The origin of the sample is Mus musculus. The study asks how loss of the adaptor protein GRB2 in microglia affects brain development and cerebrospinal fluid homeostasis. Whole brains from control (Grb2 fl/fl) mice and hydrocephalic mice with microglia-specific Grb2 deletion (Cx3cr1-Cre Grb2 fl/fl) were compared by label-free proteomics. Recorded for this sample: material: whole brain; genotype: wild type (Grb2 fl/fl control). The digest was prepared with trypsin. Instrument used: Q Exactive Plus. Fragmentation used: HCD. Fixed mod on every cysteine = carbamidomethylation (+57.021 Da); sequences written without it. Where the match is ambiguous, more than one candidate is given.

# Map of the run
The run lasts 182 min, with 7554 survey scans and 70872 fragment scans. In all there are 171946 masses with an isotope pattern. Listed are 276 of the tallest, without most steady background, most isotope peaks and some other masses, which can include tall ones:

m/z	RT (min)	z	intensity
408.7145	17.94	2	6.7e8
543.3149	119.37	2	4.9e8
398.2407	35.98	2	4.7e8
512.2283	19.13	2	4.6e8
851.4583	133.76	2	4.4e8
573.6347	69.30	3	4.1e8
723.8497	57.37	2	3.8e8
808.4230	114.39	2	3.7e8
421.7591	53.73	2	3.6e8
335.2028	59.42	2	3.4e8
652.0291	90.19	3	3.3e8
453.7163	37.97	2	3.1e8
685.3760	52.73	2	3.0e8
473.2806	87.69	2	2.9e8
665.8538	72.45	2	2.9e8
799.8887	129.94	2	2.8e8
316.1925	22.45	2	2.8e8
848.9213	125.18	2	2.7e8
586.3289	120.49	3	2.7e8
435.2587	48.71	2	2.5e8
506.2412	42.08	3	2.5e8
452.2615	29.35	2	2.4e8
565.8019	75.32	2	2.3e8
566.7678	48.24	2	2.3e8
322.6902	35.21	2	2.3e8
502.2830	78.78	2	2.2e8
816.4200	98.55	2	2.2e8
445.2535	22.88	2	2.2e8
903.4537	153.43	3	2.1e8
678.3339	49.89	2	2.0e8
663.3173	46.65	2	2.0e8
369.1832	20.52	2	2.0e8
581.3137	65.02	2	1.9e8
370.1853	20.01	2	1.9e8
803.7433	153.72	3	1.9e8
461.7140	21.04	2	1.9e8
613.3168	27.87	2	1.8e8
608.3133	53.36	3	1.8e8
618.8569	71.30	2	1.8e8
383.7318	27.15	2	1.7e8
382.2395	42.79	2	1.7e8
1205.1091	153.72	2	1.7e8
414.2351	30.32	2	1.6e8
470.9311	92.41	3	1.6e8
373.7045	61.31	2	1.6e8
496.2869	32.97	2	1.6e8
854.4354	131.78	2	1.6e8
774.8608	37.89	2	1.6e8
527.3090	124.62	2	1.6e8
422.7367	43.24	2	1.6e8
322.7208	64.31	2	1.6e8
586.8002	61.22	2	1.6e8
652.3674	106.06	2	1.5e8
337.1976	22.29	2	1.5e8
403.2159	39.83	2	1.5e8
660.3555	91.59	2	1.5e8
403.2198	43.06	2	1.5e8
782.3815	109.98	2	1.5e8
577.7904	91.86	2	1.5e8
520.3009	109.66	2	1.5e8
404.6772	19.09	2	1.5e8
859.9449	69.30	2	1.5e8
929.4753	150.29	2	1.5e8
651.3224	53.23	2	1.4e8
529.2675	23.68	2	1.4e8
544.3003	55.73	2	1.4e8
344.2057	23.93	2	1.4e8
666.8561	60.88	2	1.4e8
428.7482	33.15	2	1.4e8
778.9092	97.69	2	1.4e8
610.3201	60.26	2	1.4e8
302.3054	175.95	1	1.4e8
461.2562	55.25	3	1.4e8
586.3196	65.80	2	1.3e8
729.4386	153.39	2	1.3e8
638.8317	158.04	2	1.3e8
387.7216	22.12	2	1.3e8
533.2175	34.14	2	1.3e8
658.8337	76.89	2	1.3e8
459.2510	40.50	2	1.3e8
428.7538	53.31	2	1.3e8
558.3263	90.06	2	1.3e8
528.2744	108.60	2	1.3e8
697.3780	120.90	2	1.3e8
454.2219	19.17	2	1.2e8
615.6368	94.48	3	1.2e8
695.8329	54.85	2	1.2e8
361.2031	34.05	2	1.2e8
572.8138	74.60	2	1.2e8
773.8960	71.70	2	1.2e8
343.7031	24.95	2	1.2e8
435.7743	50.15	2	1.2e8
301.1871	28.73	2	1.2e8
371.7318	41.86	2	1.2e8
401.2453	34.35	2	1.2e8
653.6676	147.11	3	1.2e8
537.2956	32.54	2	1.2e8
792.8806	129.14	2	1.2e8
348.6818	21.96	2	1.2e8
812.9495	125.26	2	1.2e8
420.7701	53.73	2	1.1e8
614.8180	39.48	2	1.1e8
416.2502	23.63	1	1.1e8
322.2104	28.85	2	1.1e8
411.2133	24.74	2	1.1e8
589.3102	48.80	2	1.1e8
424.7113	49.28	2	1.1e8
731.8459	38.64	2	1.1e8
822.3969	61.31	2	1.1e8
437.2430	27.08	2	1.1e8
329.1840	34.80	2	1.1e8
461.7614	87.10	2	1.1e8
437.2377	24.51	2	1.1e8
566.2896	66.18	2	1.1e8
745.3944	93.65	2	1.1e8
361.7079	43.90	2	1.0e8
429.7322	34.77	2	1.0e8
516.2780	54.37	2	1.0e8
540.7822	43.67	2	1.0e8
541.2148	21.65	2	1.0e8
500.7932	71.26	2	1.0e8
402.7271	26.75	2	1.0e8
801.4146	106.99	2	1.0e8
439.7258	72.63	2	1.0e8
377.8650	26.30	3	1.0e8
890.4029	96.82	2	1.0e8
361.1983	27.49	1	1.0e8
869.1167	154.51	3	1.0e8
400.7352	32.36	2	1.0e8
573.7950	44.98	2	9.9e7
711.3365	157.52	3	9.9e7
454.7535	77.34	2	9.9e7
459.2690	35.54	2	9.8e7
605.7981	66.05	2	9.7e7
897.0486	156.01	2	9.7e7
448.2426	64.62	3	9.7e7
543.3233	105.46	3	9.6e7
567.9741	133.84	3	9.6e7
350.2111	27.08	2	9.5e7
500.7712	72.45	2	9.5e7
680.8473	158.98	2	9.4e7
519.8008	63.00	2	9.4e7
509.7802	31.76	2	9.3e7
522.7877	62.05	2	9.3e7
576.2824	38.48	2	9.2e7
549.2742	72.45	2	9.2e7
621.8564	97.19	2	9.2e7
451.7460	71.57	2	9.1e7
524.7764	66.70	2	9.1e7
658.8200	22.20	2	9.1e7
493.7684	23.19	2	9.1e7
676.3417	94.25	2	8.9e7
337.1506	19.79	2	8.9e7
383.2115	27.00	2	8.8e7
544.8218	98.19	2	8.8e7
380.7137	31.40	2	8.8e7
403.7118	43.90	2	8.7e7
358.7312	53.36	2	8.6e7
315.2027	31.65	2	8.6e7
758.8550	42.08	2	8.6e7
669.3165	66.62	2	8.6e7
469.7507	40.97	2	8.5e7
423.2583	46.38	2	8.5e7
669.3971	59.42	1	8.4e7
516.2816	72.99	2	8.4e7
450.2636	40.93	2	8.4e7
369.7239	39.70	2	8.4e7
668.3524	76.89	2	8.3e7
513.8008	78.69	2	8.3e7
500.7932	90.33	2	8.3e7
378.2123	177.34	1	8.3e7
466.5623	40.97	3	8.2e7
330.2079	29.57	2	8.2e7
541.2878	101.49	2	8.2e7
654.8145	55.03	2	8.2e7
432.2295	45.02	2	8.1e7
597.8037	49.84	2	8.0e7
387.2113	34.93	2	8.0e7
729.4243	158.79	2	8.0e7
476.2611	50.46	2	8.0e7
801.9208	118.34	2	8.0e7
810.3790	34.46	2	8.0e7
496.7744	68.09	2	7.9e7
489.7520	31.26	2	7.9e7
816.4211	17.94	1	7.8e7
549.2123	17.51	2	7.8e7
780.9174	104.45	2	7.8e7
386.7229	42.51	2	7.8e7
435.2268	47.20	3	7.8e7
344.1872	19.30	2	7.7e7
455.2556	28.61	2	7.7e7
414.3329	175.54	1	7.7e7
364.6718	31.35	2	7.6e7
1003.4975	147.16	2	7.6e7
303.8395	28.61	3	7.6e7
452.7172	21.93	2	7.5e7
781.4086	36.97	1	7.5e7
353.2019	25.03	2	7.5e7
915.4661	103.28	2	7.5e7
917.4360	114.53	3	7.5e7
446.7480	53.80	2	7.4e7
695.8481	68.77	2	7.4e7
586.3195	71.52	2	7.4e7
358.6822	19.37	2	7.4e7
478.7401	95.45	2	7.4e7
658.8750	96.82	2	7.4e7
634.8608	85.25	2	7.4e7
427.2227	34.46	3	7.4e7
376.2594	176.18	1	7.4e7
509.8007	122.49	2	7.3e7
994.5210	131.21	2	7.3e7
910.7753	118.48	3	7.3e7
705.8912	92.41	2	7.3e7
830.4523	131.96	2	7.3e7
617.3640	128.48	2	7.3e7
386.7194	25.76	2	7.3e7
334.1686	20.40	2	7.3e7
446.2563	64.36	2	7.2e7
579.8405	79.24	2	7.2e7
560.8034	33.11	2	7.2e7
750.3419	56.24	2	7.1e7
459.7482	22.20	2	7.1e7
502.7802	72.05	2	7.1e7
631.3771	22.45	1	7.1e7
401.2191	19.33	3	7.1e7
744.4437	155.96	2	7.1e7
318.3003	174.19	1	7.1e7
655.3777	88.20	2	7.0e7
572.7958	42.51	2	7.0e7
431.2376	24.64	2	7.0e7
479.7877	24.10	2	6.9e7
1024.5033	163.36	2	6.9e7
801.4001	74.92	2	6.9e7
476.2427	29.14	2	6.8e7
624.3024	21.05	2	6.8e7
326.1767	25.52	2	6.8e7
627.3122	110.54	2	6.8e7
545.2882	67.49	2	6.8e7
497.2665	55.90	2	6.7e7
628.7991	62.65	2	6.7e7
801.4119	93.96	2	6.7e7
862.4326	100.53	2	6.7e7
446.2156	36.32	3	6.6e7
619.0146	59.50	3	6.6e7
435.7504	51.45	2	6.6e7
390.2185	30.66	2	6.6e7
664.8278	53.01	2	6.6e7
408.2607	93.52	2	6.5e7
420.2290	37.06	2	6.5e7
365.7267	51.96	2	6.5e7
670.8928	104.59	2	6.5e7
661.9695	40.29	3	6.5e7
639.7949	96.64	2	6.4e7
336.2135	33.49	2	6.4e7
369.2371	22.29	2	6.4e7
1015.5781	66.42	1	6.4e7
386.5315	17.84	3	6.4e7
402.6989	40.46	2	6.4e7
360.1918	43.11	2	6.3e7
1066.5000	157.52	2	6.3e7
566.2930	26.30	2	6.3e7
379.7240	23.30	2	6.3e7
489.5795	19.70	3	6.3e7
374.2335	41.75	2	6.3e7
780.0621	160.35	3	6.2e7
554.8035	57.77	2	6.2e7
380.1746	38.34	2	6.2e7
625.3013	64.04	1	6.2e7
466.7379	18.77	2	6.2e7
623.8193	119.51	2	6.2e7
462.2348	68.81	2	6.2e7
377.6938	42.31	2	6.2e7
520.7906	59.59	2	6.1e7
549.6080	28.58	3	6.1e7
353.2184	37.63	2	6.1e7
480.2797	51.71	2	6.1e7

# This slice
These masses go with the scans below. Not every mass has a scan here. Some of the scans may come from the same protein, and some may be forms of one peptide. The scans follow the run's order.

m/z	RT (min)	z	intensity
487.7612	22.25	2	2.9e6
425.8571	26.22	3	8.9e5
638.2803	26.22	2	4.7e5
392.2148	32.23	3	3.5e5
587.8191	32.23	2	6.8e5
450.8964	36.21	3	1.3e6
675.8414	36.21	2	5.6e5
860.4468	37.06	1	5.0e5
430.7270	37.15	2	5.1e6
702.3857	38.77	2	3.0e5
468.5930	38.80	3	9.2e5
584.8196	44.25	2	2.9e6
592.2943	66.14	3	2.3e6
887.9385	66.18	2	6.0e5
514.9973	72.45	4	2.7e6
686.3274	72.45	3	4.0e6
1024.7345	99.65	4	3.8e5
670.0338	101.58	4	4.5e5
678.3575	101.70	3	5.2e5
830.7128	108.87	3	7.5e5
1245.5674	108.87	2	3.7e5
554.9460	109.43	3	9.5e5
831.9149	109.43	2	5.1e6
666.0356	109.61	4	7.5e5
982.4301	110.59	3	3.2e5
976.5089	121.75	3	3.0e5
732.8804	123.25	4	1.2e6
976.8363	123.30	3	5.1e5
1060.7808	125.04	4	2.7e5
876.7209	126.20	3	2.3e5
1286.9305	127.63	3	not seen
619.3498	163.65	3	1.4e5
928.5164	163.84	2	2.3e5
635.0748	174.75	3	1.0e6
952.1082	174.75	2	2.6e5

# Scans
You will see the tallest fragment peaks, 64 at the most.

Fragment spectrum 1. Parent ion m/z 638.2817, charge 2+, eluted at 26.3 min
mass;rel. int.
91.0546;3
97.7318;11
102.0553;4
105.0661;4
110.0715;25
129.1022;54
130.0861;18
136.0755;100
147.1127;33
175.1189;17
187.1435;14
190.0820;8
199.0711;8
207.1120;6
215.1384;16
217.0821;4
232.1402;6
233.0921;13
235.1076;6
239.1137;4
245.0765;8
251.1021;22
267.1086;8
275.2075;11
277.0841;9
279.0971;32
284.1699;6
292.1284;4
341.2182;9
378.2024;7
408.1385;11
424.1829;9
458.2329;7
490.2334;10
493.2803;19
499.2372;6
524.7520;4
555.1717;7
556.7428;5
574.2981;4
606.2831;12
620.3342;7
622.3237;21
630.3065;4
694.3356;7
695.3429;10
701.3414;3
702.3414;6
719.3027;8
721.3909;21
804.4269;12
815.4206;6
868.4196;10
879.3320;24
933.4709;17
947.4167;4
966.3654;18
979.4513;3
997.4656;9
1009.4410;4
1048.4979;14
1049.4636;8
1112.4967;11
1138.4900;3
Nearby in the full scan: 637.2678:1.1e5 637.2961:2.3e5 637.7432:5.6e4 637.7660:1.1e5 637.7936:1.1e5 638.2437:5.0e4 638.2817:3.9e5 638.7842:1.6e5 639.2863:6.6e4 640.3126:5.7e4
Peptide: YDEM[Oxidation]VESMKK
Chance of being right: 99%
Fragment assignments: y1 (147.1127), y2 (275.2075), y4 (493.2803), y5 (622.3237), y6 (721.3909), y7 (868.4196), y8 (997.4656), y8++ (499.2372), y9 (1112.4967), y9++ (556.7428), b2 (279.0971), b3 (408.1385), b4 (555.1717), y1-H2O (129.1022), y1-NH3 (130.0861), y7-CH4SO (804.4269), y8-CH4SO (933.4709), y8-H2O (979.4513), y8-H2O++ (490.2334), y9-CH4SO (1048.4979), y9-CH4SO++ (524.7520), a2 (251.1021), prec-CH4SO++ (606.2831), ES-H2O internal (199.0711), ES internal (217.0821), DE internal (245.0765), EM[Oxidation] internal (277.0841), immonium E (102.0553), immonium Y (136.0755)

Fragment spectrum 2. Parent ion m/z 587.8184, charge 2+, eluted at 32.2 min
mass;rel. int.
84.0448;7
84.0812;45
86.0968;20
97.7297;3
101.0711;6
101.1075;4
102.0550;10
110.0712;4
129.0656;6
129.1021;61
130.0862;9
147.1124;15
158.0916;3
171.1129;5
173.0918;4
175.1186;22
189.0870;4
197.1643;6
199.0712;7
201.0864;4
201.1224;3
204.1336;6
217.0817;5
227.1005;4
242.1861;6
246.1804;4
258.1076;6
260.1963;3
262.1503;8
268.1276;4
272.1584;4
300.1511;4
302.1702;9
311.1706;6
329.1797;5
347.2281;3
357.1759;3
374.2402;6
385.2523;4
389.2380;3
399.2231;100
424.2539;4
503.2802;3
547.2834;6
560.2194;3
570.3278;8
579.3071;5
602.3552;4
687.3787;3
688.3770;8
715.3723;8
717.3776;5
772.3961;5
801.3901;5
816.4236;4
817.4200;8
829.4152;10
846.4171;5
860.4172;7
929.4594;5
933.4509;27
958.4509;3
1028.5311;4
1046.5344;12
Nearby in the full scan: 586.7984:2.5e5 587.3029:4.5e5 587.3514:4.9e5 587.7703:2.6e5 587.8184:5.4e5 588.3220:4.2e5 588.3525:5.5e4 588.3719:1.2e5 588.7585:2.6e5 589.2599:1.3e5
Peptide: KLSEDVEQVK
Chance of being right: 99%
Fragment assignments: y1 (147.1124), y2 (246.1804), y3 (374.2402), y4 (503.2802), y5 (602.3552), y6 (717.3776), y7 (846.4171), y8 (933.4509), y9 (1046.5344), b2 (242.1861), b7 (801.3901), b8 (929.4594), b9 (1028.5311), y1-H2O (129.1021), y1-NH3 (130.0862), a1 (101.1075), prec-NH3++ (579.3071), VEQ internal (357.1759), immonium E-H2O (84.0448), immonium K-NH3 (84.0812), immonium L/I (86.0968), immonium Q (101.0711), immonium E (102.0550)

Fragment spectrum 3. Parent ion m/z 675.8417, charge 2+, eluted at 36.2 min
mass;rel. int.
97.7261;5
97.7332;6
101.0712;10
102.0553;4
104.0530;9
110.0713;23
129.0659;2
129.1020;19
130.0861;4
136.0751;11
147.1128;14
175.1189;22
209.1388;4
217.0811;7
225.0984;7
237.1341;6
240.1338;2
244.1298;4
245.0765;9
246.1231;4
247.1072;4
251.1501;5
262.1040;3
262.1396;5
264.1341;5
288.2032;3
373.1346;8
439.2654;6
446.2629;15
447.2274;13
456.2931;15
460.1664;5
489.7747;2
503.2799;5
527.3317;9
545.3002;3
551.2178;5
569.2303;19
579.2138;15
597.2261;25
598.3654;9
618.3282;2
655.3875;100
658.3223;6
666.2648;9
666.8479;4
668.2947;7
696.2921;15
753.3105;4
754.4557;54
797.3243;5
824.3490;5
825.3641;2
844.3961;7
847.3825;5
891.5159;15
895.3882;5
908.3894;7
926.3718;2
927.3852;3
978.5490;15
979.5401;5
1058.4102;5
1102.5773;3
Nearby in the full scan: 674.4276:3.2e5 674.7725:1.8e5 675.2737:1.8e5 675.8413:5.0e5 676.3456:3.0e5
Peptide: DEQSHVGAAPALR
Chance of being right: 99%
Fragment assignments: y1 (175.1189), y2 (288.2032), y4 (456.2931), y5 (527.3317), y6 (598.3654), y7 (655.3875), y8 (754.4557), y9 (891.5159), y9++ (446.2629), y10 (978.5490), y10++ (489.7747), y12++ (618.3282), b2 (245.0765), b3 (373.1346), b4 (460.1664), b5 (597.2261), b6 (696.2921), b7 (753.3105), b8 (824.3490), b9 (895.3882), y4-NH3 (439.2654), b5-H2O (579.2138), a2 (217.0811), a5 (569.2303), a6 (668.2947), GA internal (129.0659), HV-CO internal (209.1388), SH internal (225.0984), HV internal (237.1341), AAP internal (240.1338), immonium Q (101.0712), immonium E (102.0553), immonium H (110.0713)

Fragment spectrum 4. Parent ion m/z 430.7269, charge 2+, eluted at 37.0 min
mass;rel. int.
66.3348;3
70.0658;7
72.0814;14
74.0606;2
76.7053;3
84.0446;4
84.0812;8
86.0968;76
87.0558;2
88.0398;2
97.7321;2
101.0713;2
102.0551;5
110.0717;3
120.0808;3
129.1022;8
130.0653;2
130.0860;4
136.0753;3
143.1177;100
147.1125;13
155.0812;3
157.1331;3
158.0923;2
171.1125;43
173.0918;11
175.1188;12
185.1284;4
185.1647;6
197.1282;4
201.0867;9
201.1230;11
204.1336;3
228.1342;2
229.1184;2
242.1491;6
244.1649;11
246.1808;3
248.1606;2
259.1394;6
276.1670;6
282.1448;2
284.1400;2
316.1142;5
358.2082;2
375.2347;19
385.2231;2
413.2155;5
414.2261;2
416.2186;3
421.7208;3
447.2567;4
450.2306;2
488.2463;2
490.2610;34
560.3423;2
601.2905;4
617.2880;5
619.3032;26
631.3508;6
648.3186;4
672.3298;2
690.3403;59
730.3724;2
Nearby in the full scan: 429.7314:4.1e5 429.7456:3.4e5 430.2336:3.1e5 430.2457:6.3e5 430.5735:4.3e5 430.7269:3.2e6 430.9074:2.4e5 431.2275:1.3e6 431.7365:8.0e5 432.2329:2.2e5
Peptide: GLAEDVTR
Chance of being right: 99%
Fragment assignments: y1 (175.1188), y2 (276.1670), y3 (375.2347), y4 (490.2610), y5 (619.3032), y6 (690.3403), b2 (171.1125), b3 (242.1491), y1-NH3 (158.0923), y2-NH3 (259.1394), y3-NH3 (358.2082), y5-H2O (601.2905), y6-H2O (672.3298), a2 (143.1177), prec-H2O++ (421.7208), LA-CO internal (157.1331), AE-CO internal (173.0918), LA internal (185.1284), AE internal (201.0867), VT internal (201.1230), AED internal (316.1142), immonium V (72.0814), immonium T (74.0606), immonium E-H2O (84.0446), immonium L/I (86.0968), immonium D (88.0398), immonium E (102.0551)

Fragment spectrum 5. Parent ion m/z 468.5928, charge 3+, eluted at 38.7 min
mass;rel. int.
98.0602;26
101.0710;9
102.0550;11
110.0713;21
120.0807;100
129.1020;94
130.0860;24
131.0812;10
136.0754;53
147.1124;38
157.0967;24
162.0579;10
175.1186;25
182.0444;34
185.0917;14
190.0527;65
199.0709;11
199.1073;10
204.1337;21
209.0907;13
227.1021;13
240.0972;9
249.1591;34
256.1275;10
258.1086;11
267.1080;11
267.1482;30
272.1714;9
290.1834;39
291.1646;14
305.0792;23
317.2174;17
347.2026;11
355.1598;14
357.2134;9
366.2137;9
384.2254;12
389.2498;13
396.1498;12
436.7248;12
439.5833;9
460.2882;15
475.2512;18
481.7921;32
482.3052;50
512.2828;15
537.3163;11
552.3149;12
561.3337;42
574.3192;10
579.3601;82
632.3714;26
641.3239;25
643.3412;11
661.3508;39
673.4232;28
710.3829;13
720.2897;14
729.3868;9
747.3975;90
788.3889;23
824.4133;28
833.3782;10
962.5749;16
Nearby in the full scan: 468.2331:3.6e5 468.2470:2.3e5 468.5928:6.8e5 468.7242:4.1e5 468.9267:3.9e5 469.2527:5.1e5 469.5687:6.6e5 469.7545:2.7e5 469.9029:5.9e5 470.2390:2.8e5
Peptide: SPEQPGTKPPLPR
Chance of being right: 99%
Fragment assignments: y1 (175.1186), y2 (272.1714), y4 (482.3052), y5 (579.3601), y5++ (290.1834), y9 (962.5749), y9++ (481.7921), y12+++ (439.5833), b2 (185.0917), a2 (157.0967), immonium Q (101.0710), immonium E (102.0550)

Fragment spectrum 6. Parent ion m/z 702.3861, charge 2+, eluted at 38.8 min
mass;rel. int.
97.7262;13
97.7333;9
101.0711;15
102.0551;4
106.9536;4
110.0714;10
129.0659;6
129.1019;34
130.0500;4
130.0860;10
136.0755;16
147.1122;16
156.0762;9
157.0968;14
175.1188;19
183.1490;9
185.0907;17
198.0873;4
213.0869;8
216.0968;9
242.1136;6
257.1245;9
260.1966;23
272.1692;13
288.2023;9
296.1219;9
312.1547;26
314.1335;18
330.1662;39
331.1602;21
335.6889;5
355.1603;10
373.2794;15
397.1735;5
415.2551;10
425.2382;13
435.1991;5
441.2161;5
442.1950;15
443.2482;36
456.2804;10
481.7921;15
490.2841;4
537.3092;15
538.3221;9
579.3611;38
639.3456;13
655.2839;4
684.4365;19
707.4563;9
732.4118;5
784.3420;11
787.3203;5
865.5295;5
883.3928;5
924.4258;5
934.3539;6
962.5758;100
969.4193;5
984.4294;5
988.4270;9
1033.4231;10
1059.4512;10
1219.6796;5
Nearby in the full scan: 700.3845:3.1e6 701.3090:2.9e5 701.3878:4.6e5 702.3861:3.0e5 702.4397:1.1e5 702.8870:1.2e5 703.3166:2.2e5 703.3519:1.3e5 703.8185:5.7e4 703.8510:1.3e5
Same neutral mass as scan 5, at another charge and at about the same time. Recurring here: that scan's b2, y1, y2, y5, y9 and y9++.
Peptide: SPEQPGTKPPLPR
Chance of being right: 99%
Fragment assignments: y1 (175.1188), y2 (272.1692), y5 (579.3611), y6 (707.4563), y8 (865.5295), y9 (962.5758), y9++ (481.7921), y11 (1219.6796), b2 (185.0907), b3 (314.1335), b4 (442.1950), y10-NH3++ (537.3092), b3-H2O (296.1219), a2 (157.0968), PEQ internal (355.1603), immonium Q (101.0711), immonium E (102.0551)

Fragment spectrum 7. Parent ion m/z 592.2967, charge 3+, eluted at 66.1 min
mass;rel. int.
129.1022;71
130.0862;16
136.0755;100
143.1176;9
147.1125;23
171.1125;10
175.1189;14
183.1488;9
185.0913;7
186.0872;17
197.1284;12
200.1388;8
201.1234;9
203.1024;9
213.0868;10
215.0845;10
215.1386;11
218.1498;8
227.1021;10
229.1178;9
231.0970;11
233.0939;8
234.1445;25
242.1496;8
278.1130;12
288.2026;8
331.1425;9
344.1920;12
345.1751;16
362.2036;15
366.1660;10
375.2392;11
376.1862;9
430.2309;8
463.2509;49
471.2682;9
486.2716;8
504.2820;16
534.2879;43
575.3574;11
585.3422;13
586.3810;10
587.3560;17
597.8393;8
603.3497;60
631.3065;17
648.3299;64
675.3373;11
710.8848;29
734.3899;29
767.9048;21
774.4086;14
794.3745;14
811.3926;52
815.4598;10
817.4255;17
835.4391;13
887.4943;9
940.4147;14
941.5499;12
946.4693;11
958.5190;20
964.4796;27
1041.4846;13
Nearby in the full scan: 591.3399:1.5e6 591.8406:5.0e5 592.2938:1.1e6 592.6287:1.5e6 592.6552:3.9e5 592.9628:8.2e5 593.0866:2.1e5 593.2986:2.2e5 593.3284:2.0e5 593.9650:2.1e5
Peptide: KFVEVMTEYNATQSK
Chance of being right: 99%
Fragment assignments: y1 (147.1125), y2 (234.1445), y3 (362.2036), y4 (463.2509), y5 (534.2879), y6 (648.3299), y7 (811.3926), y9 (1041.4846), b3 (375.2392), b4 (504.2820), b5 (603.3497), b6 (734.3899), b7 (835.4391), b8 (964.4796), y1-H2O (129.1022), y1-NH3 (130.0862), y3-H2O (344.1920), y3-NH3 (345.1751), y6-NH3 (631.3065), y7-NH3 (794.3745), b4-H2O (486.2716), b5-H2O (585.3422), b7-H2O (817.4255), b8-H2O (946.4693), a5 (575.3574), NA internal (186.0872), VE-CO internal (201.1234), TE-CO internal (203.1024), TE-H2O internal (213.0868), MT-H2O internal (215.0845), VE internal (229.1178), TE internal (231.0970), MT internal (233.0939), YN internal (278.1130), FVE internal (376.1862), immonium Y (136.0755)

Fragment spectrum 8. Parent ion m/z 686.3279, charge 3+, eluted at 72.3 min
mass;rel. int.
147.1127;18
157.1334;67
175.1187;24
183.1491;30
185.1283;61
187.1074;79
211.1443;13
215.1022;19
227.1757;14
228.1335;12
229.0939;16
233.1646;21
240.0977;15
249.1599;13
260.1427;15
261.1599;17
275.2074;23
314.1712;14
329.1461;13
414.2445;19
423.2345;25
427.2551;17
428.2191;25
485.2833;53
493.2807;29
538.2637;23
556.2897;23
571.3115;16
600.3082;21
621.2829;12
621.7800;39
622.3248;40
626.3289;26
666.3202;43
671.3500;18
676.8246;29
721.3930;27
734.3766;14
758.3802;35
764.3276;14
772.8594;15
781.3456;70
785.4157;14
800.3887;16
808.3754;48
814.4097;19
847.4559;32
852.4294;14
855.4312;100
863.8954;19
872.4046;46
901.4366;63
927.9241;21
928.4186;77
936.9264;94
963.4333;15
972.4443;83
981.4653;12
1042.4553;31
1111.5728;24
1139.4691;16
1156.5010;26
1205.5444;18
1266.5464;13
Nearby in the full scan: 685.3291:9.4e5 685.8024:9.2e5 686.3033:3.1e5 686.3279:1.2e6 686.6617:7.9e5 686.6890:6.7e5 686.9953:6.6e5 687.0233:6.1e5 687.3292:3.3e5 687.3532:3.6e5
Relative to scan 1, the neutral mass is about 781.41 Da heavier. The peaks in common include scan 1's y1, y2, y4, y5 and y6.
Peptide: LAEQAERYDEMVESMKK
Chance of being right: 99%
Fragment assignments: y1 (147.1127), y2 (275.2074), y4 (493.2807), y5 (622.3248), y6 (721.3930), y7 (852.4294), y8 (981.4653), y12++ (772.8594), y13++ (808.3754), y14++ (872.4046), y15++ (936.9264), y16++ (972.4443), b2 (185.1283), b3 (314.1712), b10 (1205.5444), y10-H2O++ (621.2829), y14-NH3++ (863.8954), y15-H2O++ (927.9241), y15-NH3++ (928.4186), y16-H2O++ (963.4333), a2 (157.1334), MK internal (260.1427), AEQ internal (329.1461)

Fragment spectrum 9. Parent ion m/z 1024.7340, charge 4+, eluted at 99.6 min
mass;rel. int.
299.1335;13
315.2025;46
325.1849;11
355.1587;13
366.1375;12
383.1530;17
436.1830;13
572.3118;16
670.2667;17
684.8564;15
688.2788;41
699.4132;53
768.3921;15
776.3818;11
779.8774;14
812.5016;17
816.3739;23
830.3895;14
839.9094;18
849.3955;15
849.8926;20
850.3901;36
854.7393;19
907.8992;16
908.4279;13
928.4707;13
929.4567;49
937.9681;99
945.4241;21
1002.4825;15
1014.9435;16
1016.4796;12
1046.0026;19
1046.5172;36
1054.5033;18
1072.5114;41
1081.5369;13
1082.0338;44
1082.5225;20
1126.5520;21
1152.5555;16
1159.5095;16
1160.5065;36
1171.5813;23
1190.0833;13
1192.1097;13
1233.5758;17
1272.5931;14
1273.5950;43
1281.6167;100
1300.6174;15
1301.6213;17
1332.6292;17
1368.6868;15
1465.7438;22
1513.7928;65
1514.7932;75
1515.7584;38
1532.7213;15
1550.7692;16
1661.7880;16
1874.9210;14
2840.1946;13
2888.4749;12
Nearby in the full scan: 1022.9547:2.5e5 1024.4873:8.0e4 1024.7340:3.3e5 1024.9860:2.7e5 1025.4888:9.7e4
Peptide: IELPNSTSTEVEMTPSSEASEPVQNGNLSHNIEAADAPK selected as M+2
Chance of being right: 90%
Fragment assignments: y3 (315.2025), y6 (572.3118), y9 (928.4707), y11 (1152.5555), y15 (1550.7692), y16++ (839.9094), y18 (1874.9210), y18++ (937.9681), y19++ (1002.4825), y20++ (1046.0026), y21++ (1081.5369), y25++ (1281.6167), y25+++ (854.7393), b10 (1072.5114), b11 (1171.5813), b12 (1300.6174), b14 (1532.7213), y16-NH3 (1661.7880), y18-NH3++ (929.4567), y25-H2O++ (1272.5931), b10-H2O (1054.5033), PNS internal (299.1335), LPN internal (325.1849), ADAP internal (355.1587), y21++ iso1 (1082.0338), b12 iso1 (1301.6213)

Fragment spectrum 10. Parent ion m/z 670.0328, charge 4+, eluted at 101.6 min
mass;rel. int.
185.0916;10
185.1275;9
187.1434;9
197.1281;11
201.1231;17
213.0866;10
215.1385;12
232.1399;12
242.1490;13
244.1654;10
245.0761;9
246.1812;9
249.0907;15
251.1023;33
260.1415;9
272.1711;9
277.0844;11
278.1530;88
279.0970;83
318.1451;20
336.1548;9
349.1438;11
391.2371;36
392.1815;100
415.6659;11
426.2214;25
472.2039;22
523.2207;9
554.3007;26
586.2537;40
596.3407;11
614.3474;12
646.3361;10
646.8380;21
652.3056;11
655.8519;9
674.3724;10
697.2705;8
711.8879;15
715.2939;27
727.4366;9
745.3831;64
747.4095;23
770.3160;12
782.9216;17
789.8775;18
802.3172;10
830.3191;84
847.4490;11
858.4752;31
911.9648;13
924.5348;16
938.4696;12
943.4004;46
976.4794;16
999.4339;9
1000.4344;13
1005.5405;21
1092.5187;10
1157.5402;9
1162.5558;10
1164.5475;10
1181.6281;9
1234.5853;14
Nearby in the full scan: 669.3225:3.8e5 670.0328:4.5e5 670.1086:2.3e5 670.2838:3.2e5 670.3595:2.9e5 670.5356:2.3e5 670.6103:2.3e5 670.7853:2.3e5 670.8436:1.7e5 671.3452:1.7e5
Peptide: M[Oxidation]EDEEELAHQYETIIDECGHGR
Chance of being right: 90%
Fragment assignments: y2 (232.1399), y4 (426.2214), y5 (586.2537), y6 (715.2939), y7 (830.3191), y7++ (415.6659), y8 (943.4004), y8++ (472.2039), y10 (1157.5402), b2 (277.0844), y6-H2O (697.2705), y6-H2O++ (349.1438), b2-CH4SO (213.0866), b13-H2O++ (802.3172), a2 (249.0907)

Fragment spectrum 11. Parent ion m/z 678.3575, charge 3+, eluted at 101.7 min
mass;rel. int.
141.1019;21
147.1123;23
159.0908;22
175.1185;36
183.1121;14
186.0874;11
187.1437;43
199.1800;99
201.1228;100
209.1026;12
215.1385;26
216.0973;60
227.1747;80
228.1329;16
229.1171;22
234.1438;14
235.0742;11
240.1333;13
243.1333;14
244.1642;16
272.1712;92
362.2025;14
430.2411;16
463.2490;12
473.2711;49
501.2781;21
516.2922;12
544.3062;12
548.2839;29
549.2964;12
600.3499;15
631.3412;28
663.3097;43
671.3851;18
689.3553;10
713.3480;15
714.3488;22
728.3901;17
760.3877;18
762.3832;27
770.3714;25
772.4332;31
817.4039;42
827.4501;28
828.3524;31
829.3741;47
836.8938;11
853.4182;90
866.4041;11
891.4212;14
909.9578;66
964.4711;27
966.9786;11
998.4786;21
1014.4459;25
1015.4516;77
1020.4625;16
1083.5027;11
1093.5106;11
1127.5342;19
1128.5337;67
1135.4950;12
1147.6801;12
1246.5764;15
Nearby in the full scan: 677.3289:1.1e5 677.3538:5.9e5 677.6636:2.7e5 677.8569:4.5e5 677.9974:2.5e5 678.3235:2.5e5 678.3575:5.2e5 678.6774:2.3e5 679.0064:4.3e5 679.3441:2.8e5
Peptide: LEKEIDVLEFGESAPAASK
Chance of being right: 90%
Fragment assignments: y1 (147.1123), y2 (234.1438), y5 (473.2711), y6 (544.3062), y7 (631.3412), y8 (760.3877), y9 (817.4039), y10 (964.4711), y11 (1093.5106), b2 (243.1333), b6 (728.3901), b7 (827.4501), y5-H2O++ (228.1329), a2 (215.1385)

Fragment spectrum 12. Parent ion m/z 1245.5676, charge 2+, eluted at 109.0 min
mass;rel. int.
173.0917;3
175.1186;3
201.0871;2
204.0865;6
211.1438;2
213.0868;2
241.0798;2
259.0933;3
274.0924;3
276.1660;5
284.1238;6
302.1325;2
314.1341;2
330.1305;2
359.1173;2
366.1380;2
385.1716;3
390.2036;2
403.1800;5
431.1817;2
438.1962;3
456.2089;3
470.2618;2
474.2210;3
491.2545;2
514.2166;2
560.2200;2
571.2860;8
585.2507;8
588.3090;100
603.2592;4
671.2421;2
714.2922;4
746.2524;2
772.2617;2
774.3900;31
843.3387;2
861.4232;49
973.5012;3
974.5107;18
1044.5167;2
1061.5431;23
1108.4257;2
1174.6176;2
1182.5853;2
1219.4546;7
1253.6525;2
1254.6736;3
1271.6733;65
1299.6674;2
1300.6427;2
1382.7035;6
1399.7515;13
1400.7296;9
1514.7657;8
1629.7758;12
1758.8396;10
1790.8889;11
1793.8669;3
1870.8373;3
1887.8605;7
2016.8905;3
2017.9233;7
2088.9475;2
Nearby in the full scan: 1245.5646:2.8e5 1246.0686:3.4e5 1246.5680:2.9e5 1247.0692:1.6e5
Peptide: ATETAEEEDDQPLSLSWPTNTR
Chance of being right: 99%
Fragment assignments: y1 (175.1186), y2 (276.1660), y3 (390.2036), y4 (491.2545), y5 (588.3090), y6 (774.3900), y7 (861.4232), y8 (974.5107), y9 (1061.5431), y10 (1174.6176), y11 (1271.6733), y12 (1399.7515), y13 (1514.7657), y14 (1629.7758), y15 (1758.8396), y16 (1887.8605), y17 (2016.8905), b2 (173.0917), b3 (302.1325), b4 (403.1800), b5 (474.2210), b6 (603.2592), b11 (1219.4546), y5-NH3 (571.2860), y9-NH3 (1044.5167), y11-H2O (1253.6525), y12-NH3 (1382.7035), y16-NH3 (1870.8373), b3-H2O (284.1238), b4-H2O (385.1716), b5-H2O (456.2089), b6-H2O (585.2507), b7-H2O (714.2922), b8-H2O (843.3387), AE internal (201.0871), PL internal (211.1438), EE-H2O internal (241.0798), EE internal (259.0933), AEE internal (330.1305), DDQ internal (359.1173)

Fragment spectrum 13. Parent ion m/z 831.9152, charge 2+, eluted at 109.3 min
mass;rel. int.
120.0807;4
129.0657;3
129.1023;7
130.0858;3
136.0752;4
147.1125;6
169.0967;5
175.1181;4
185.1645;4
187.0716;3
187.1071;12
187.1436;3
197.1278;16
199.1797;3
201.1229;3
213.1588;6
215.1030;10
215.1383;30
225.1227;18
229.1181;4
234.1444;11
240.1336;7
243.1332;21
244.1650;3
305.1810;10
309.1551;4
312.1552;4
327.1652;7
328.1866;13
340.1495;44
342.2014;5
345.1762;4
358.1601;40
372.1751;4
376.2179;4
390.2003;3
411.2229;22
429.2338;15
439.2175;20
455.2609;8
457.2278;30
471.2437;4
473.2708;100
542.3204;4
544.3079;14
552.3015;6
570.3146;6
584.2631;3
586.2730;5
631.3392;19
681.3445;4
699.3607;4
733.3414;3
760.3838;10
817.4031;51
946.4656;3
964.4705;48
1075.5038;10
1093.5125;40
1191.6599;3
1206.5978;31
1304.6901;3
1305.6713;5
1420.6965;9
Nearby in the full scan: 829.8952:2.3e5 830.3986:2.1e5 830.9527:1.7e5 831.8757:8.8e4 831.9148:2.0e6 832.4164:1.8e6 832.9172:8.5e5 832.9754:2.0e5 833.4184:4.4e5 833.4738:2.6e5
Compared with scan 11, this peptide measures about 370.23 Da lighter. Shared peaks include that scan's y2, y5, y6, y7, y8, y9, y10 and y11. Moved by the same mass: scan 11's b6 to 358.1601 (b3 here).
Peptide: EIDVLEFGESAPAASK
Chance of being right: 99%
Fragment assignments: y1 (147.1125), y2 (234.1444), y3 (305.1810), y4 (376.2179), y5 (473.2708), y6 (544.3079), y7 (631.3392), y8 (760.3838), y9 (817.4031), y10 (964.4705), y11 (1093.5125), y12 (1206.5978), y13 (1305.6713), y14 (1420.6965), b2 (243.1332), b3 (358.1601), b4 (457.2278), b5 (570.3146), b6 (699.3607), y1-H2O (129.1023), y1-NH3 (130.0858), y5-H2O (455.2609), y10-H2O (946.4656), y11-H2O (1075.5038), b2-H2O (225.1227), b3-H2O (340.1495), b4-H2O (439.2175), b5-H2O (552.3015), b6-H2O (681.3445), a2 (215.1383), a4 (429.2338), a5 (542.3204), AP internal (169.0967), VL-CO internal (185.1645), GE internal (187.0716), DV-CO internal (187.1071), ID-CO internal (201.1229), VL internal (213.1588), DV internal (215.1030), ID internal (229.1181), APA internal (240.1336), SAPA internal (327.1652), IDV internal (328.1866), VLE internal (342.2014), LEF internal (390.2003), immonium F (120.0807)

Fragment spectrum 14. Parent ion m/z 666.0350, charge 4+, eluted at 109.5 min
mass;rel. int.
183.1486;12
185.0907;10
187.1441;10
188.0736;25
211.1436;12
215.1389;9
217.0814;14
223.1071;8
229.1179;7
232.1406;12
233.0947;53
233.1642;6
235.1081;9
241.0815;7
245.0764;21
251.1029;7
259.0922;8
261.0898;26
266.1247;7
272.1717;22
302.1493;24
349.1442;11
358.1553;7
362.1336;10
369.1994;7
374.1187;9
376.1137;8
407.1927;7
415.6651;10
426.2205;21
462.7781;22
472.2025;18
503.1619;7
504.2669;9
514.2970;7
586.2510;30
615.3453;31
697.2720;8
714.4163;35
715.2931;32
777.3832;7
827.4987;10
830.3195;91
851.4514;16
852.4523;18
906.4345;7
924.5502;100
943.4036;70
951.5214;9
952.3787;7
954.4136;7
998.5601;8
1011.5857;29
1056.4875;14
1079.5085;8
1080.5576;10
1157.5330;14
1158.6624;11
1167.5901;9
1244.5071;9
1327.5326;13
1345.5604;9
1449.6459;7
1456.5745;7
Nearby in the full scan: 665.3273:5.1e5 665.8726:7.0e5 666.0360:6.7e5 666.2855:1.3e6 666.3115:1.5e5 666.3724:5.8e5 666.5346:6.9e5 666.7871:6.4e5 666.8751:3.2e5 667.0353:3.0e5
Relative to scan 10, this peptide measures about 15.99 Da lighter. Recurring here: that scan's y4, y5, y6, y7, y7++, y8, y8++ and y10. Moved by the same mass: that scan's b2 to 261.0898.
Peptide: MEDEEELAHQYETIIDECGHGR
Chance of being right: 99%
Fragment assignments: y2 (232.1406), y3 (369.1994), y4 (426.2205), y5 (586.2510), y6 (715.2931), y7 (830.3195), y7++ (415.6651), y8 (943.4036), y8++ (472.2025), y9 (1056.4875), y10 (1157.5330), y12 (1449.6459), b2 (261.0898), b3 (376.1137), y6-H2O++ (349.1442), a2 (233.0947), TI-CO internal (187.1441), TI internal (215.1389), ED-CO internal (217.0814), ID internal (229.1179), EE-H2O internal (241.0815), ED internal (245.0764), EE internal (259.0922), HQ internal (266.1247), EDE internal (374.1187), EDEE internal (503.1619)
Looks chimeric with: ATFSPIVTLEPR, 2+, precursor 665.87. Ions: y2 (272.1717), b4 (407.1927), y4 (514.2970), y5 (615.3453), y6 (714.4163), y7 (827.4987), y8 (924.5502), y9 (1011.5857)

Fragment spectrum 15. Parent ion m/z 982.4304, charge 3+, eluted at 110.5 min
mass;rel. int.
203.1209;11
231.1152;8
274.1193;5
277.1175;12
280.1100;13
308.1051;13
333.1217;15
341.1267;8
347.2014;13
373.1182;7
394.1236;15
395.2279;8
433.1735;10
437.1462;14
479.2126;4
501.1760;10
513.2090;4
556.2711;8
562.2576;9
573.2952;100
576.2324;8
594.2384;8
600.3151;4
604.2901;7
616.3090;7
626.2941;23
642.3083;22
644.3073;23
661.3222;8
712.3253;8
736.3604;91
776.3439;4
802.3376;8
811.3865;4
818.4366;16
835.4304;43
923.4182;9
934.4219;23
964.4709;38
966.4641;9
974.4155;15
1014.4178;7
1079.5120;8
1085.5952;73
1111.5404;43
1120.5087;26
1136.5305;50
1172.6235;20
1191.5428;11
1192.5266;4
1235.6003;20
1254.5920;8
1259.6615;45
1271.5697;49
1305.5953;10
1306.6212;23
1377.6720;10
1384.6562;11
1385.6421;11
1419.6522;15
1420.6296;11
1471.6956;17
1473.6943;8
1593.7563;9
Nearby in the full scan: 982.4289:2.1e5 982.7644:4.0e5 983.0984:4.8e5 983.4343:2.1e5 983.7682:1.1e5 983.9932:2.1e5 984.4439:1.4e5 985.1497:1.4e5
Peptide: TACPTITNDPDCQSLCFEVYPETAR
Chance of being right: 99%
Fragment assignments: y3 (347.2014), y5 (573.2952), y6 (736.3604), y7 (835.4304), y8 (964.4709), y9 (1111.5404), y9++ (556.2711), y10 (1271.5697), y11 (1384.6562), y12 (1471.6956), b3 (333.1217), b6 (644.3073), b9 (974.4155), b5-H2O (513.2090), b6-H2O (626.2941), a6 (616.3090), LC internal (274.1193), FE internal (277.1175), CF-CO internal (280.1100), CF internal (308.1051), PDC internal (373.1182), CFE internal (437.1462), PDCQ internal (501.1760), PTITND internal (642.3083)

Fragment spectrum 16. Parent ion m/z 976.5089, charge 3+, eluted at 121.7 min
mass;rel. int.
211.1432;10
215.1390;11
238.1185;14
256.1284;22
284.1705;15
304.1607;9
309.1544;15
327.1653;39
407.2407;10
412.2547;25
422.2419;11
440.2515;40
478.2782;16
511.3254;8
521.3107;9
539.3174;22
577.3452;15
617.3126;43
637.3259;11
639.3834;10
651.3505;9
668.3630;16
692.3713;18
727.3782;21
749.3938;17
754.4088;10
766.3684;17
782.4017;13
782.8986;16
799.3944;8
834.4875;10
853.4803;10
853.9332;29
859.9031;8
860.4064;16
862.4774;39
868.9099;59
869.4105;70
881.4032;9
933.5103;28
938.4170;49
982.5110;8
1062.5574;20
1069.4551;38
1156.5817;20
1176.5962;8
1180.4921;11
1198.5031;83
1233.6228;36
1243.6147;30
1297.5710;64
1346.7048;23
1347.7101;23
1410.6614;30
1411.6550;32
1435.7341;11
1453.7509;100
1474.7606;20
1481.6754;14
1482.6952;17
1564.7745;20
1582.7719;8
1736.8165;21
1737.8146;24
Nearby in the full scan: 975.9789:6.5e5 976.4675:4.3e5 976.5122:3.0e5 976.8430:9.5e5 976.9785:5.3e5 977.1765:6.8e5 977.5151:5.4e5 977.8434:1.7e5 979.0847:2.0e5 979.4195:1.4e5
Peptide: AVVHAVDGIAENGIQPLSSSEVDELIHK
Chance of being right: 99%
Fragment assignments: y2 (284.1705), y5 (639.3834), y6 (754.4088), y7 (853.4803), y8 (982.5110), y10 (1156.5817), y11 (1243.6147), y13 (1453.7509), y13++ (727.3782), b4 (407.2407), b5 (478.2782), b6 (577.3452), b7 (692.3713), b8 (749.3938), b9 (862.4774), b10 (933.5103), b11 (1062.5574), b12 (1176.5962), b13 (1233.6228), b13++ (617.3126), b14 (1346.7048), b15 (1474.7606), y13-H2O (1435.7341), y14-NH3 (1564.7745), y14-H2O++ (782.4017), y14-NH3++ (782.8986), a9 (834.4875), b14 iso1 (1347.7101)
Looks chimeric with: TIPGTALVEMGDEYAVER, 2+, precursor 975.98. Ions: b2 (215.1390), y2 (304.1607), y5 (637.3259), y6 (766.3684), y7 (881.4032), y8 (938.4170), y9 (1069.4551), y10 (1198.5031), y11 (1297.5710), y12 (1410.6614), y16 (1736.8165)

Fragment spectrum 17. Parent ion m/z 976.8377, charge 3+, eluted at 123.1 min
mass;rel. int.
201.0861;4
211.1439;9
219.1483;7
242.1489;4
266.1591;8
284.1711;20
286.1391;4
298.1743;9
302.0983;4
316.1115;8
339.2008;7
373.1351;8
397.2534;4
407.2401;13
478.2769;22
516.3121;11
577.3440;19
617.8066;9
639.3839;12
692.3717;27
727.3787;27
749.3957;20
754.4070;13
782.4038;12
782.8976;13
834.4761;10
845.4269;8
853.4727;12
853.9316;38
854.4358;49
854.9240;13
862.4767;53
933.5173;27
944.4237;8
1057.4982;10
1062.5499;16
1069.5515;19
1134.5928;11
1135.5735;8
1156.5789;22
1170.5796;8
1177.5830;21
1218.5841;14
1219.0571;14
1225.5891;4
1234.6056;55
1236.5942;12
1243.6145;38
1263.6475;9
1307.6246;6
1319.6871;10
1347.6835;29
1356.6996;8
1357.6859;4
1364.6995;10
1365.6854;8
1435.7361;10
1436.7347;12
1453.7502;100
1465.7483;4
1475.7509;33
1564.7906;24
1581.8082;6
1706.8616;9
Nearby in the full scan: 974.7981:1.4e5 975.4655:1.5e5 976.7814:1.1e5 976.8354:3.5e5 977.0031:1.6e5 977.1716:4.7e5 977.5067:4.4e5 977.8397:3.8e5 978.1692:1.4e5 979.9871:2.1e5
Compared with scan 16, the neutral mass is about 0.99 Da heavier. Shared peaks include that scan's y2, y5, y6, y7, y10, y11, y13 and y13++. Moved by the same mass, divided by the ion's charge: that scan's b12 to 1177.5830, b13 to 1234.6056, b13++ to 617.8066, b14 to 1347.6835, b15 to 1475.7509.
Peptide: AVVHAVDGIAEN[Deamidated]GIQPLSSSEVDELIHK
Chance of being right: 98%
Fragment assignments: y2 (284.1711), y3 (397.2534), y5 (639.3839), y6 (754.4070), y7 (853.4727), y9 (1069.5515), y10 (1156.5789), y11 (1243.6145), y12 (1356.6996), y13 (1453.7502), y13++ (727.3787), y14 (1581.8082), b4 (407.2401), b5 (478.2769), b6 (577.3440), b7 (692.3717), b8 (749.3957), b9 (862.4767), b10 (933.5173), b11 (1062.5499), b12 (1177.5830), b13 (1234.6056), b13++ (617.8066), b14 (1347.6835), b15 (1475.7509), y2-H2O (266.1591), y13-H2O (1435.7361), y13-NH3 (1436.7347), y14-NH3 (1564.7906), y14-H2O++ (782.4038), y14-NH3++ (782.8976), a9 (834.4761), a14 (1319.6871), AE internal (201.0861), PL internal (211.1439), IQ internal (242.1489), AVD internal (286.1391), PLS internal (298.1743), EN[Deamidated]G internal (302.0983), AEN[Deamidated] internal (316.1115), IQP internal (339.2008), AEN[Deamidated]G internal (373.1351)

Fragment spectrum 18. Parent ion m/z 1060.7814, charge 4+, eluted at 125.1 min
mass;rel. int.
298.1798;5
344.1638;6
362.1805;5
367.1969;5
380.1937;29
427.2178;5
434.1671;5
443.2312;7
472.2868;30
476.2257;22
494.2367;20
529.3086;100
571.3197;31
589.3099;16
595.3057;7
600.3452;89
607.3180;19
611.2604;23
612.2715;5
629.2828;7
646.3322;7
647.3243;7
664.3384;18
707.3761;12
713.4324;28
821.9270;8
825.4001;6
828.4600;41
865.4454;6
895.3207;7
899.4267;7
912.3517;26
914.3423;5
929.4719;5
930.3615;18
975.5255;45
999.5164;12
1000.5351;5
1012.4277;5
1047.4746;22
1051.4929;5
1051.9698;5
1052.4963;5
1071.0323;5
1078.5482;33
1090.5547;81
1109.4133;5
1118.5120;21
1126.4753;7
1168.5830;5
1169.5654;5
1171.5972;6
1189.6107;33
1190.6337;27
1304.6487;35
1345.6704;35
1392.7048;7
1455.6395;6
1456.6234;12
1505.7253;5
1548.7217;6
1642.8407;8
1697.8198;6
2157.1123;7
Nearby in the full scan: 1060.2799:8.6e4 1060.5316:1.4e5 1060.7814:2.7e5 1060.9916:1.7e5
Peptide: DEPSSLPATPEVTEPM[Oxidation]VVSVPSLESPSLPESSPNHILHSK selected as M+3
Chance of being right: 60%
Other contenders: another sequence or form 40%
Fragment assignments: y12 (1345.6704), y15 (1642.8407), y15++ (821.9270), y16++ (865.4454), y20++ (1078.5482), y22++ (1171.5972), y26++ (1392.7048), b6 (629.2828), y12-H2O++ (664.3384), b6-H2O (611.2604)

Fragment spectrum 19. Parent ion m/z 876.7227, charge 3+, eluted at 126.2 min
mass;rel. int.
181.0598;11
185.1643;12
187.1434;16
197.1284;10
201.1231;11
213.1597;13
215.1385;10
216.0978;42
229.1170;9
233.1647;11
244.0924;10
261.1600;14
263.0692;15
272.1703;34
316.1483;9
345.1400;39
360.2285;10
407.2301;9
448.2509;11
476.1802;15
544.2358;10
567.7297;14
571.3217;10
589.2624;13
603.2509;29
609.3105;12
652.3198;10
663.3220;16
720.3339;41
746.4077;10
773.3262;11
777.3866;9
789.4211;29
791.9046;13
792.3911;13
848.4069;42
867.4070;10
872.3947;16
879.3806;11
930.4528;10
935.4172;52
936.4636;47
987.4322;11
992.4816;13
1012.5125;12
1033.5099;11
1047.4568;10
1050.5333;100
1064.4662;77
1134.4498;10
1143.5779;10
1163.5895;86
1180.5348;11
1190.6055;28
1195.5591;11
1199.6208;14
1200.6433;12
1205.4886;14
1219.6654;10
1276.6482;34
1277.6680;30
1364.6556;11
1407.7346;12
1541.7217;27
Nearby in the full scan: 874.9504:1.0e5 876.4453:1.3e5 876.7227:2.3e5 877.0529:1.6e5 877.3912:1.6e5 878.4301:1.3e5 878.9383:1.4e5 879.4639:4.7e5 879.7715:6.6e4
Peptide: ELHDMFVDM[Oxidation]AM[Oxidation]LVESQGEMIDR
Chance of being right: 90%
Fragment assignments: y5 (663.3220), y6 (720.3339), y7 (848.4069), y8 (935.4172), y9 (1064.4662), b6 (773.3262), b7 (872.3947), b8 (987.4322), b9 (1134.4498), b9++ (567.7297), b10 (1205.4886), b10++ (603.2509), y9-NH3 (1047.4568), a2 (215.1385), VES internal (316.1483), ESQ internal (345.1400)

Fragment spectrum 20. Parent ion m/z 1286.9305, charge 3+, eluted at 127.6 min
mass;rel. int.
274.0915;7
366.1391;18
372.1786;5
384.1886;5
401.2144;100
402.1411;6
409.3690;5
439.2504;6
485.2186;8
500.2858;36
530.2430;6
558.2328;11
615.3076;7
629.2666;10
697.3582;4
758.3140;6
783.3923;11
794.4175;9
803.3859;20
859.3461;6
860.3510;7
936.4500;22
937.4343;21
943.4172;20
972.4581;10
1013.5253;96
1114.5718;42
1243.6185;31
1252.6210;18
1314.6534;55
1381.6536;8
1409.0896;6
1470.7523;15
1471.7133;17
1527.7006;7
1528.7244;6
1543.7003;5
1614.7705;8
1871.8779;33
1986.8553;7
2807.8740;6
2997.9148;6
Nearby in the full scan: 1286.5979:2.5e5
Peptide: EELSPGGLCPLVESTSEEAPCGSGVAETPLSTDVPER selected as M+2
Chance of being right: 90%
Fragment assignments: y3 (401.2144), y4 (500.2858), y5 (615.3076), y7 (803.3859), y9 (1013.5253), y10 (1114.5718), y11 (1243.6185), y12 (1314.6534), y14 (1470.7523), y16 (1614.7705), y18 (1871.8779), y18++ (936.4500), b3 (372.1786), b8 (783.3923), b9 (943.4172), b12 (1252.6210), b13 (1381.6536), y3-NH3 (384.1886), PCGS internal (402.1411), PGGLC internal (485.2186), PCGSGV internal (558.2328)

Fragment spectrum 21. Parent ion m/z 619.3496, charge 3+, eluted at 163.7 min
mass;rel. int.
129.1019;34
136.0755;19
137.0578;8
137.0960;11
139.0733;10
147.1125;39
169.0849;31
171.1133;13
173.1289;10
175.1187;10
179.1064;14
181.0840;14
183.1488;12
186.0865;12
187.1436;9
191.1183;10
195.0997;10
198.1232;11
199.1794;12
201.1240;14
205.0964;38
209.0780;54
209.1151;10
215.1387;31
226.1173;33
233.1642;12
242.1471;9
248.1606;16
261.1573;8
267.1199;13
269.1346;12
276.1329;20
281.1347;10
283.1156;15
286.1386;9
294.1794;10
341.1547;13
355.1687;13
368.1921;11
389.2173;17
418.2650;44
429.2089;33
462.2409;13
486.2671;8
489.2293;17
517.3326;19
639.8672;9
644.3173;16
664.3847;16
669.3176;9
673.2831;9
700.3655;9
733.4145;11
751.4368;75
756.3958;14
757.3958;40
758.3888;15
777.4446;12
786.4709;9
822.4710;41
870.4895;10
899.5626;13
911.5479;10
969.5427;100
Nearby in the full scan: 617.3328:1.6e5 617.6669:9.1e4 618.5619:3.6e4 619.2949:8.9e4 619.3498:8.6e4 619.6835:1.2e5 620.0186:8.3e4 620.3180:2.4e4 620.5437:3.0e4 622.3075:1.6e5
Peptide: FGAILGNTIFASFVGITK
Chance of being right: 99%
Fragment assignments: y1 (147.1125), y2 (248.1606), y4 (418.2650), y5 (517.3326), y7 (751.4368), y8 (822.4710), y9 (969.5427), b2 (205.0964), b3 (276.1329), b4 (389.2173), y1-H2O (129.1019), y4-NH3++ (201.1240), b8-H2O (756.3958), LG internal (171.1133), TI-CO internal (187.1436), TI internal (215.1387), IF-CO internal (233.1642), GAI internal (242.1471), IF internal (261.1573)

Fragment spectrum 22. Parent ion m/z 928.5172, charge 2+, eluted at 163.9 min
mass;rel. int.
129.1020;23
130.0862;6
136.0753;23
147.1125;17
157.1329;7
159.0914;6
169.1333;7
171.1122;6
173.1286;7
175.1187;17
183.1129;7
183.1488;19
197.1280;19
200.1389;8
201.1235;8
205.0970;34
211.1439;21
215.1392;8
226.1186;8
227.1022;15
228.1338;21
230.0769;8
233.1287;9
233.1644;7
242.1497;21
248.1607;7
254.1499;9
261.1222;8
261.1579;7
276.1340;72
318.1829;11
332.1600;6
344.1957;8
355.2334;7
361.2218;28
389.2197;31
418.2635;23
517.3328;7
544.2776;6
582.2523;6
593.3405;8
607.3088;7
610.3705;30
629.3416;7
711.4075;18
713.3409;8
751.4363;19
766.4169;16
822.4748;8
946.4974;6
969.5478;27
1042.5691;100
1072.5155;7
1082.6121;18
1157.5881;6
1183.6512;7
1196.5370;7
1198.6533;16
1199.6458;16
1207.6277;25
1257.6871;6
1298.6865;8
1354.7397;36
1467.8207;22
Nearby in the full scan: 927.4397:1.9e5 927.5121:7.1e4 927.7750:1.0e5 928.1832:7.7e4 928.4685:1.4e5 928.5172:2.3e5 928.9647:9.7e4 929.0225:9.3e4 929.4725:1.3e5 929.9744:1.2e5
The same neutral mass as scan 21, at another charge and at about the same time. The peaks in common include scan 21's b4, y1, y2, y4, y5, y7, y8 and y9.
Peptide: FGAILGNTIFASFVGITK
Chance of being right: 99%
Fragment assignments: y1 (147.1125), y2 (248.1607), y4 (418.2635), y5 (517.3328), y7 (751.4363), y8 (822.4748), y9 (969.5478), y10 (1082.6121), y11 (1183.6512), y13 (1354.7397), y14 (1467.8207), b2 (205.0970), b3 (276.1340), b4 (389.2197), y1-H2O (129.1020), y1-NH3 (130.0862), a4 (361.2218), GAI internal (242.1497), GAIL internal (355.2334)

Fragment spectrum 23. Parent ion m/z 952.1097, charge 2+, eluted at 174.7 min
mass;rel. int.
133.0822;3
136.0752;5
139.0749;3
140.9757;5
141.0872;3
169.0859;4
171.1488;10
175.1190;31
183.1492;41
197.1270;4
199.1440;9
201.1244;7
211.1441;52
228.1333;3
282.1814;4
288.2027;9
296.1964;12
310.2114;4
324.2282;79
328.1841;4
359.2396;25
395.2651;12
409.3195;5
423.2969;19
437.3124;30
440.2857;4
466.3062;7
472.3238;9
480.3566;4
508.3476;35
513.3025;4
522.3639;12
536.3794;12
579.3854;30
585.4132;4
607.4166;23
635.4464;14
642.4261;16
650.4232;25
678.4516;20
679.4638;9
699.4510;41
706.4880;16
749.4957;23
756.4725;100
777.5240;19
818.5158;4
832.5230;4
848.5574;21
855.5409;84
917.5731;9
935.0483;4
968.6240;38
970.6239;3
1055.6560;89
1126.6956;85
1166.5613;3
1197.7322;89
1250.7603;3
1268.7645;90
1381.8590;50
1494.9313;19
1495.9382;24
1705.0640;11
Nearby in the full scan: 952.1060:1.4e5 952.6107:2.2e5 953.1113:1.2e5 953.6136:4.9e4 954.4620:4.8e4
Peptide: VVPILLAAASLVGGGLIALR
Chance of being right: 99%
Fragment assignments: y1 (175.1190), y2 (288.2027), y3 (359.2396), y4 (472.3238), y5 (585.4132), y6 (642.4261), y7 (699.4510), y8 (756.4725), y9 (855.5409), y10 (968.6240), y11 (1055.6560), y12 (1126.6956), y13 (1197.7322), y14 (1268.7645), y15 (1381.8590), y16 (1494.9313), y18 (1705.0640), b2 (199.1440), b3 (296.1964), b5 (522.3639), b6 (635.4464), b7 (706.4880), b8 (777.5240), b9 (848.5574), y14-H2O (1250.7603), b10-H2O (917.5731), a2 (171.1488), PI-CO internal (183.1492), VP internal (197.1270), SL internal (201.1244), PI internal (211.1441), GGL internal (228.1333), VPI internal (310.2114), PIL internal (324.2282), VPIL internal (423.2969), PILL internal (437.3124), PILLA internal (508.3476), PILLAA internal (579.3854), y16 iso1 (1495.9382)

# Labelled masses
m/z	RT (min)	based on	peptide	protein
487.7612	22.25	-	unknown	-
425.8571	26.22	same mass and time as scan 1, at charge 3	YDEM[Oxidation]VESMKK	Ywhae
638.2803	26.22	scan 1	YDEM[Oxidation]VESMKK	Ywhae
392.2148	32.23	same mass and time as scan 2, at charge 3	KLSEDVEQVK	Stx1b
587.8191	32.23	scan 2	KLSEDVEQVK	Stx1b
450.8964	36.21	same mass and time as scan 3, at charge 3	DEQSHVGAAPALR	Cracdl
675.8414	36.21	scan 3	DEQSHVGAAPALR	Cracdl
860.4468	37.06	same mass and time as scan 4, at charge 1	GLAEDVTR	Palm
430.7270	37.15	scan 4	GLAEDVTR	Palm
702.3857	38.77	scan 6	SPEQPGTKPPLPR	Cracdl
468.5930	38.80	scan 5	SPEQPGTKPPLPR	Cracdl
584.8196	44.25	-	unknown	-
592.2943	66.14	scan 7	KFVEVMTEYNATQSK	Stx1b
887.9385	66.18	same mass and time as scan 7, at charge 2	KFVEVMTEYNATQSK	Stx1b
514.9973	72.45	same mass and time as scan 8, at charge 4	LAEQAERYDEMVESMKK	Ywhae
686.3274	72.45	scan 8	LAEQAERYDEMVESMKK	Ywhae
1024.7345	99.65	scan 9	IELPNSTSTEVEMTPSSEASEPVQNGNLSHNIEAADAPK selected as M+2	Slc24a2 (or a close relative)
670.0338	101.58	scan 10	M[Oxidation]EDEEELAHQYETIIDECGHGR	Sv2b
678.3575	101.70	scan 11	LEKEIDVLEFGESAPAASK	Palm
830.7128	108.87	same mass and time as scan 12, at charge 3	ATETAEEEDDQPLSLSWPTNTR	Slc24a2 (or a close relative)
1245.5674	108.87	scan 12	ATETAEEEDDQPLSLSWPTNTR	Slc24a2 (or a close relative)
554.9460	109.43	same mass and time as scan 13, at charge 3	EIDVLEFGESAPAASK	Palm
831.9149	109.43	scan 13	EIDVLEFGESAPAASK	Palm
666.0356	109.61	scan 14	MEDEEELAHQYETIIDECGHGR	Sv2b
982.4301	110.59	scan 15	TACPTITNDPDCQSLCFEVYPETAR	Slc24a2 (or a close relative)
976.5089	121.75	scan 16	AVVHAVDGIAENGIQPLSSSEVDELIHK	a variant or close relative of Palm
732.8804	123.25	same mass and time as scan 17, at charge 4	AVVHAVDGIAEN[Deamidated]GIQPLSSSEVDELIHK	a variant or close relative of Palm
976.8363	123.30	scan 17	AVVHAVDGIAEN[Deamidated]GIQPLSSSEVDELIHK	a variant or close relative of Palm
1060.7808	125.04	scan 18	DEPSSLPATPEVTEPM[Oxidation]VVSVPSLESPSLPESSPNHILHSK selected as M+3 (uncertain)	Cracdl, if the peptide is right
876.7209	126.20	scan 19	ELHDMFVDM[Oxidation]AM[Oxidation]LVESQGEMIDR	Stx1b
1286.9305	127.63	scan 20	EELSPGGLCPLVESTSEEAPCGSGVAETPLSTDVPER selected as M+2	Cracdl
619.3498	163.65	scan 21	FGAILGNTIFASFVGITK	Sv2b
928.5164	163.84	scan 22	FGAILGNTIFASFVGITK	Sv2b
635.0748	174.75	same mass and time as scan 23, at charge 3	VVPILLAAASLVGGGLIALR	Sv2b
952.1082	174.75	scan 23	VVPILLAAASLVGGGLIALR	Sv2b

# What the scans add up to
- Scans 1 and 8: 2 peptides of 14-3-3 protein epsilon (Ywhae, P62259). These scans cover residues 13-29 of its 255 residues.
- Scans 2, 7 and 19: 3 peptides of Syntaxin-1B (Stx1b, P61264). These scans cover residues 45-54, 125-139 and 210-231 of its 288 residues.
- Scans 3, 5, 6 and 20: 3 peptides of Capping protein inhibiting regulator of actin like (Cracdl, E9Q3M9). These scans cover residues 377-413, 934-946 and 961-973 of its 1175 residues. Scan 18 may belong here too.
- Scans 4, 11, 13, 16 and 17: 4 peptides of Paralemmin-1 (Palm, Q9Z0P4) or of its close relatives.
- Scans 9, 12 and 15: 3 peptides of Isoform 2 of Sodium/potassium/calcium exchanger 2 (Slc24a2, Q8BUN9-2). These scans cover residues 325-349 and 458-518 of its 711 residues. Each could also come from a close relative.
- Scans 10, 14, 21, 22 and 23: 3 peptides of Synaptic vesicle glycoprotein 2B (Sv2b, Q8BG39). These scans cover residues 85-106 and 636-673 of its 683 residues.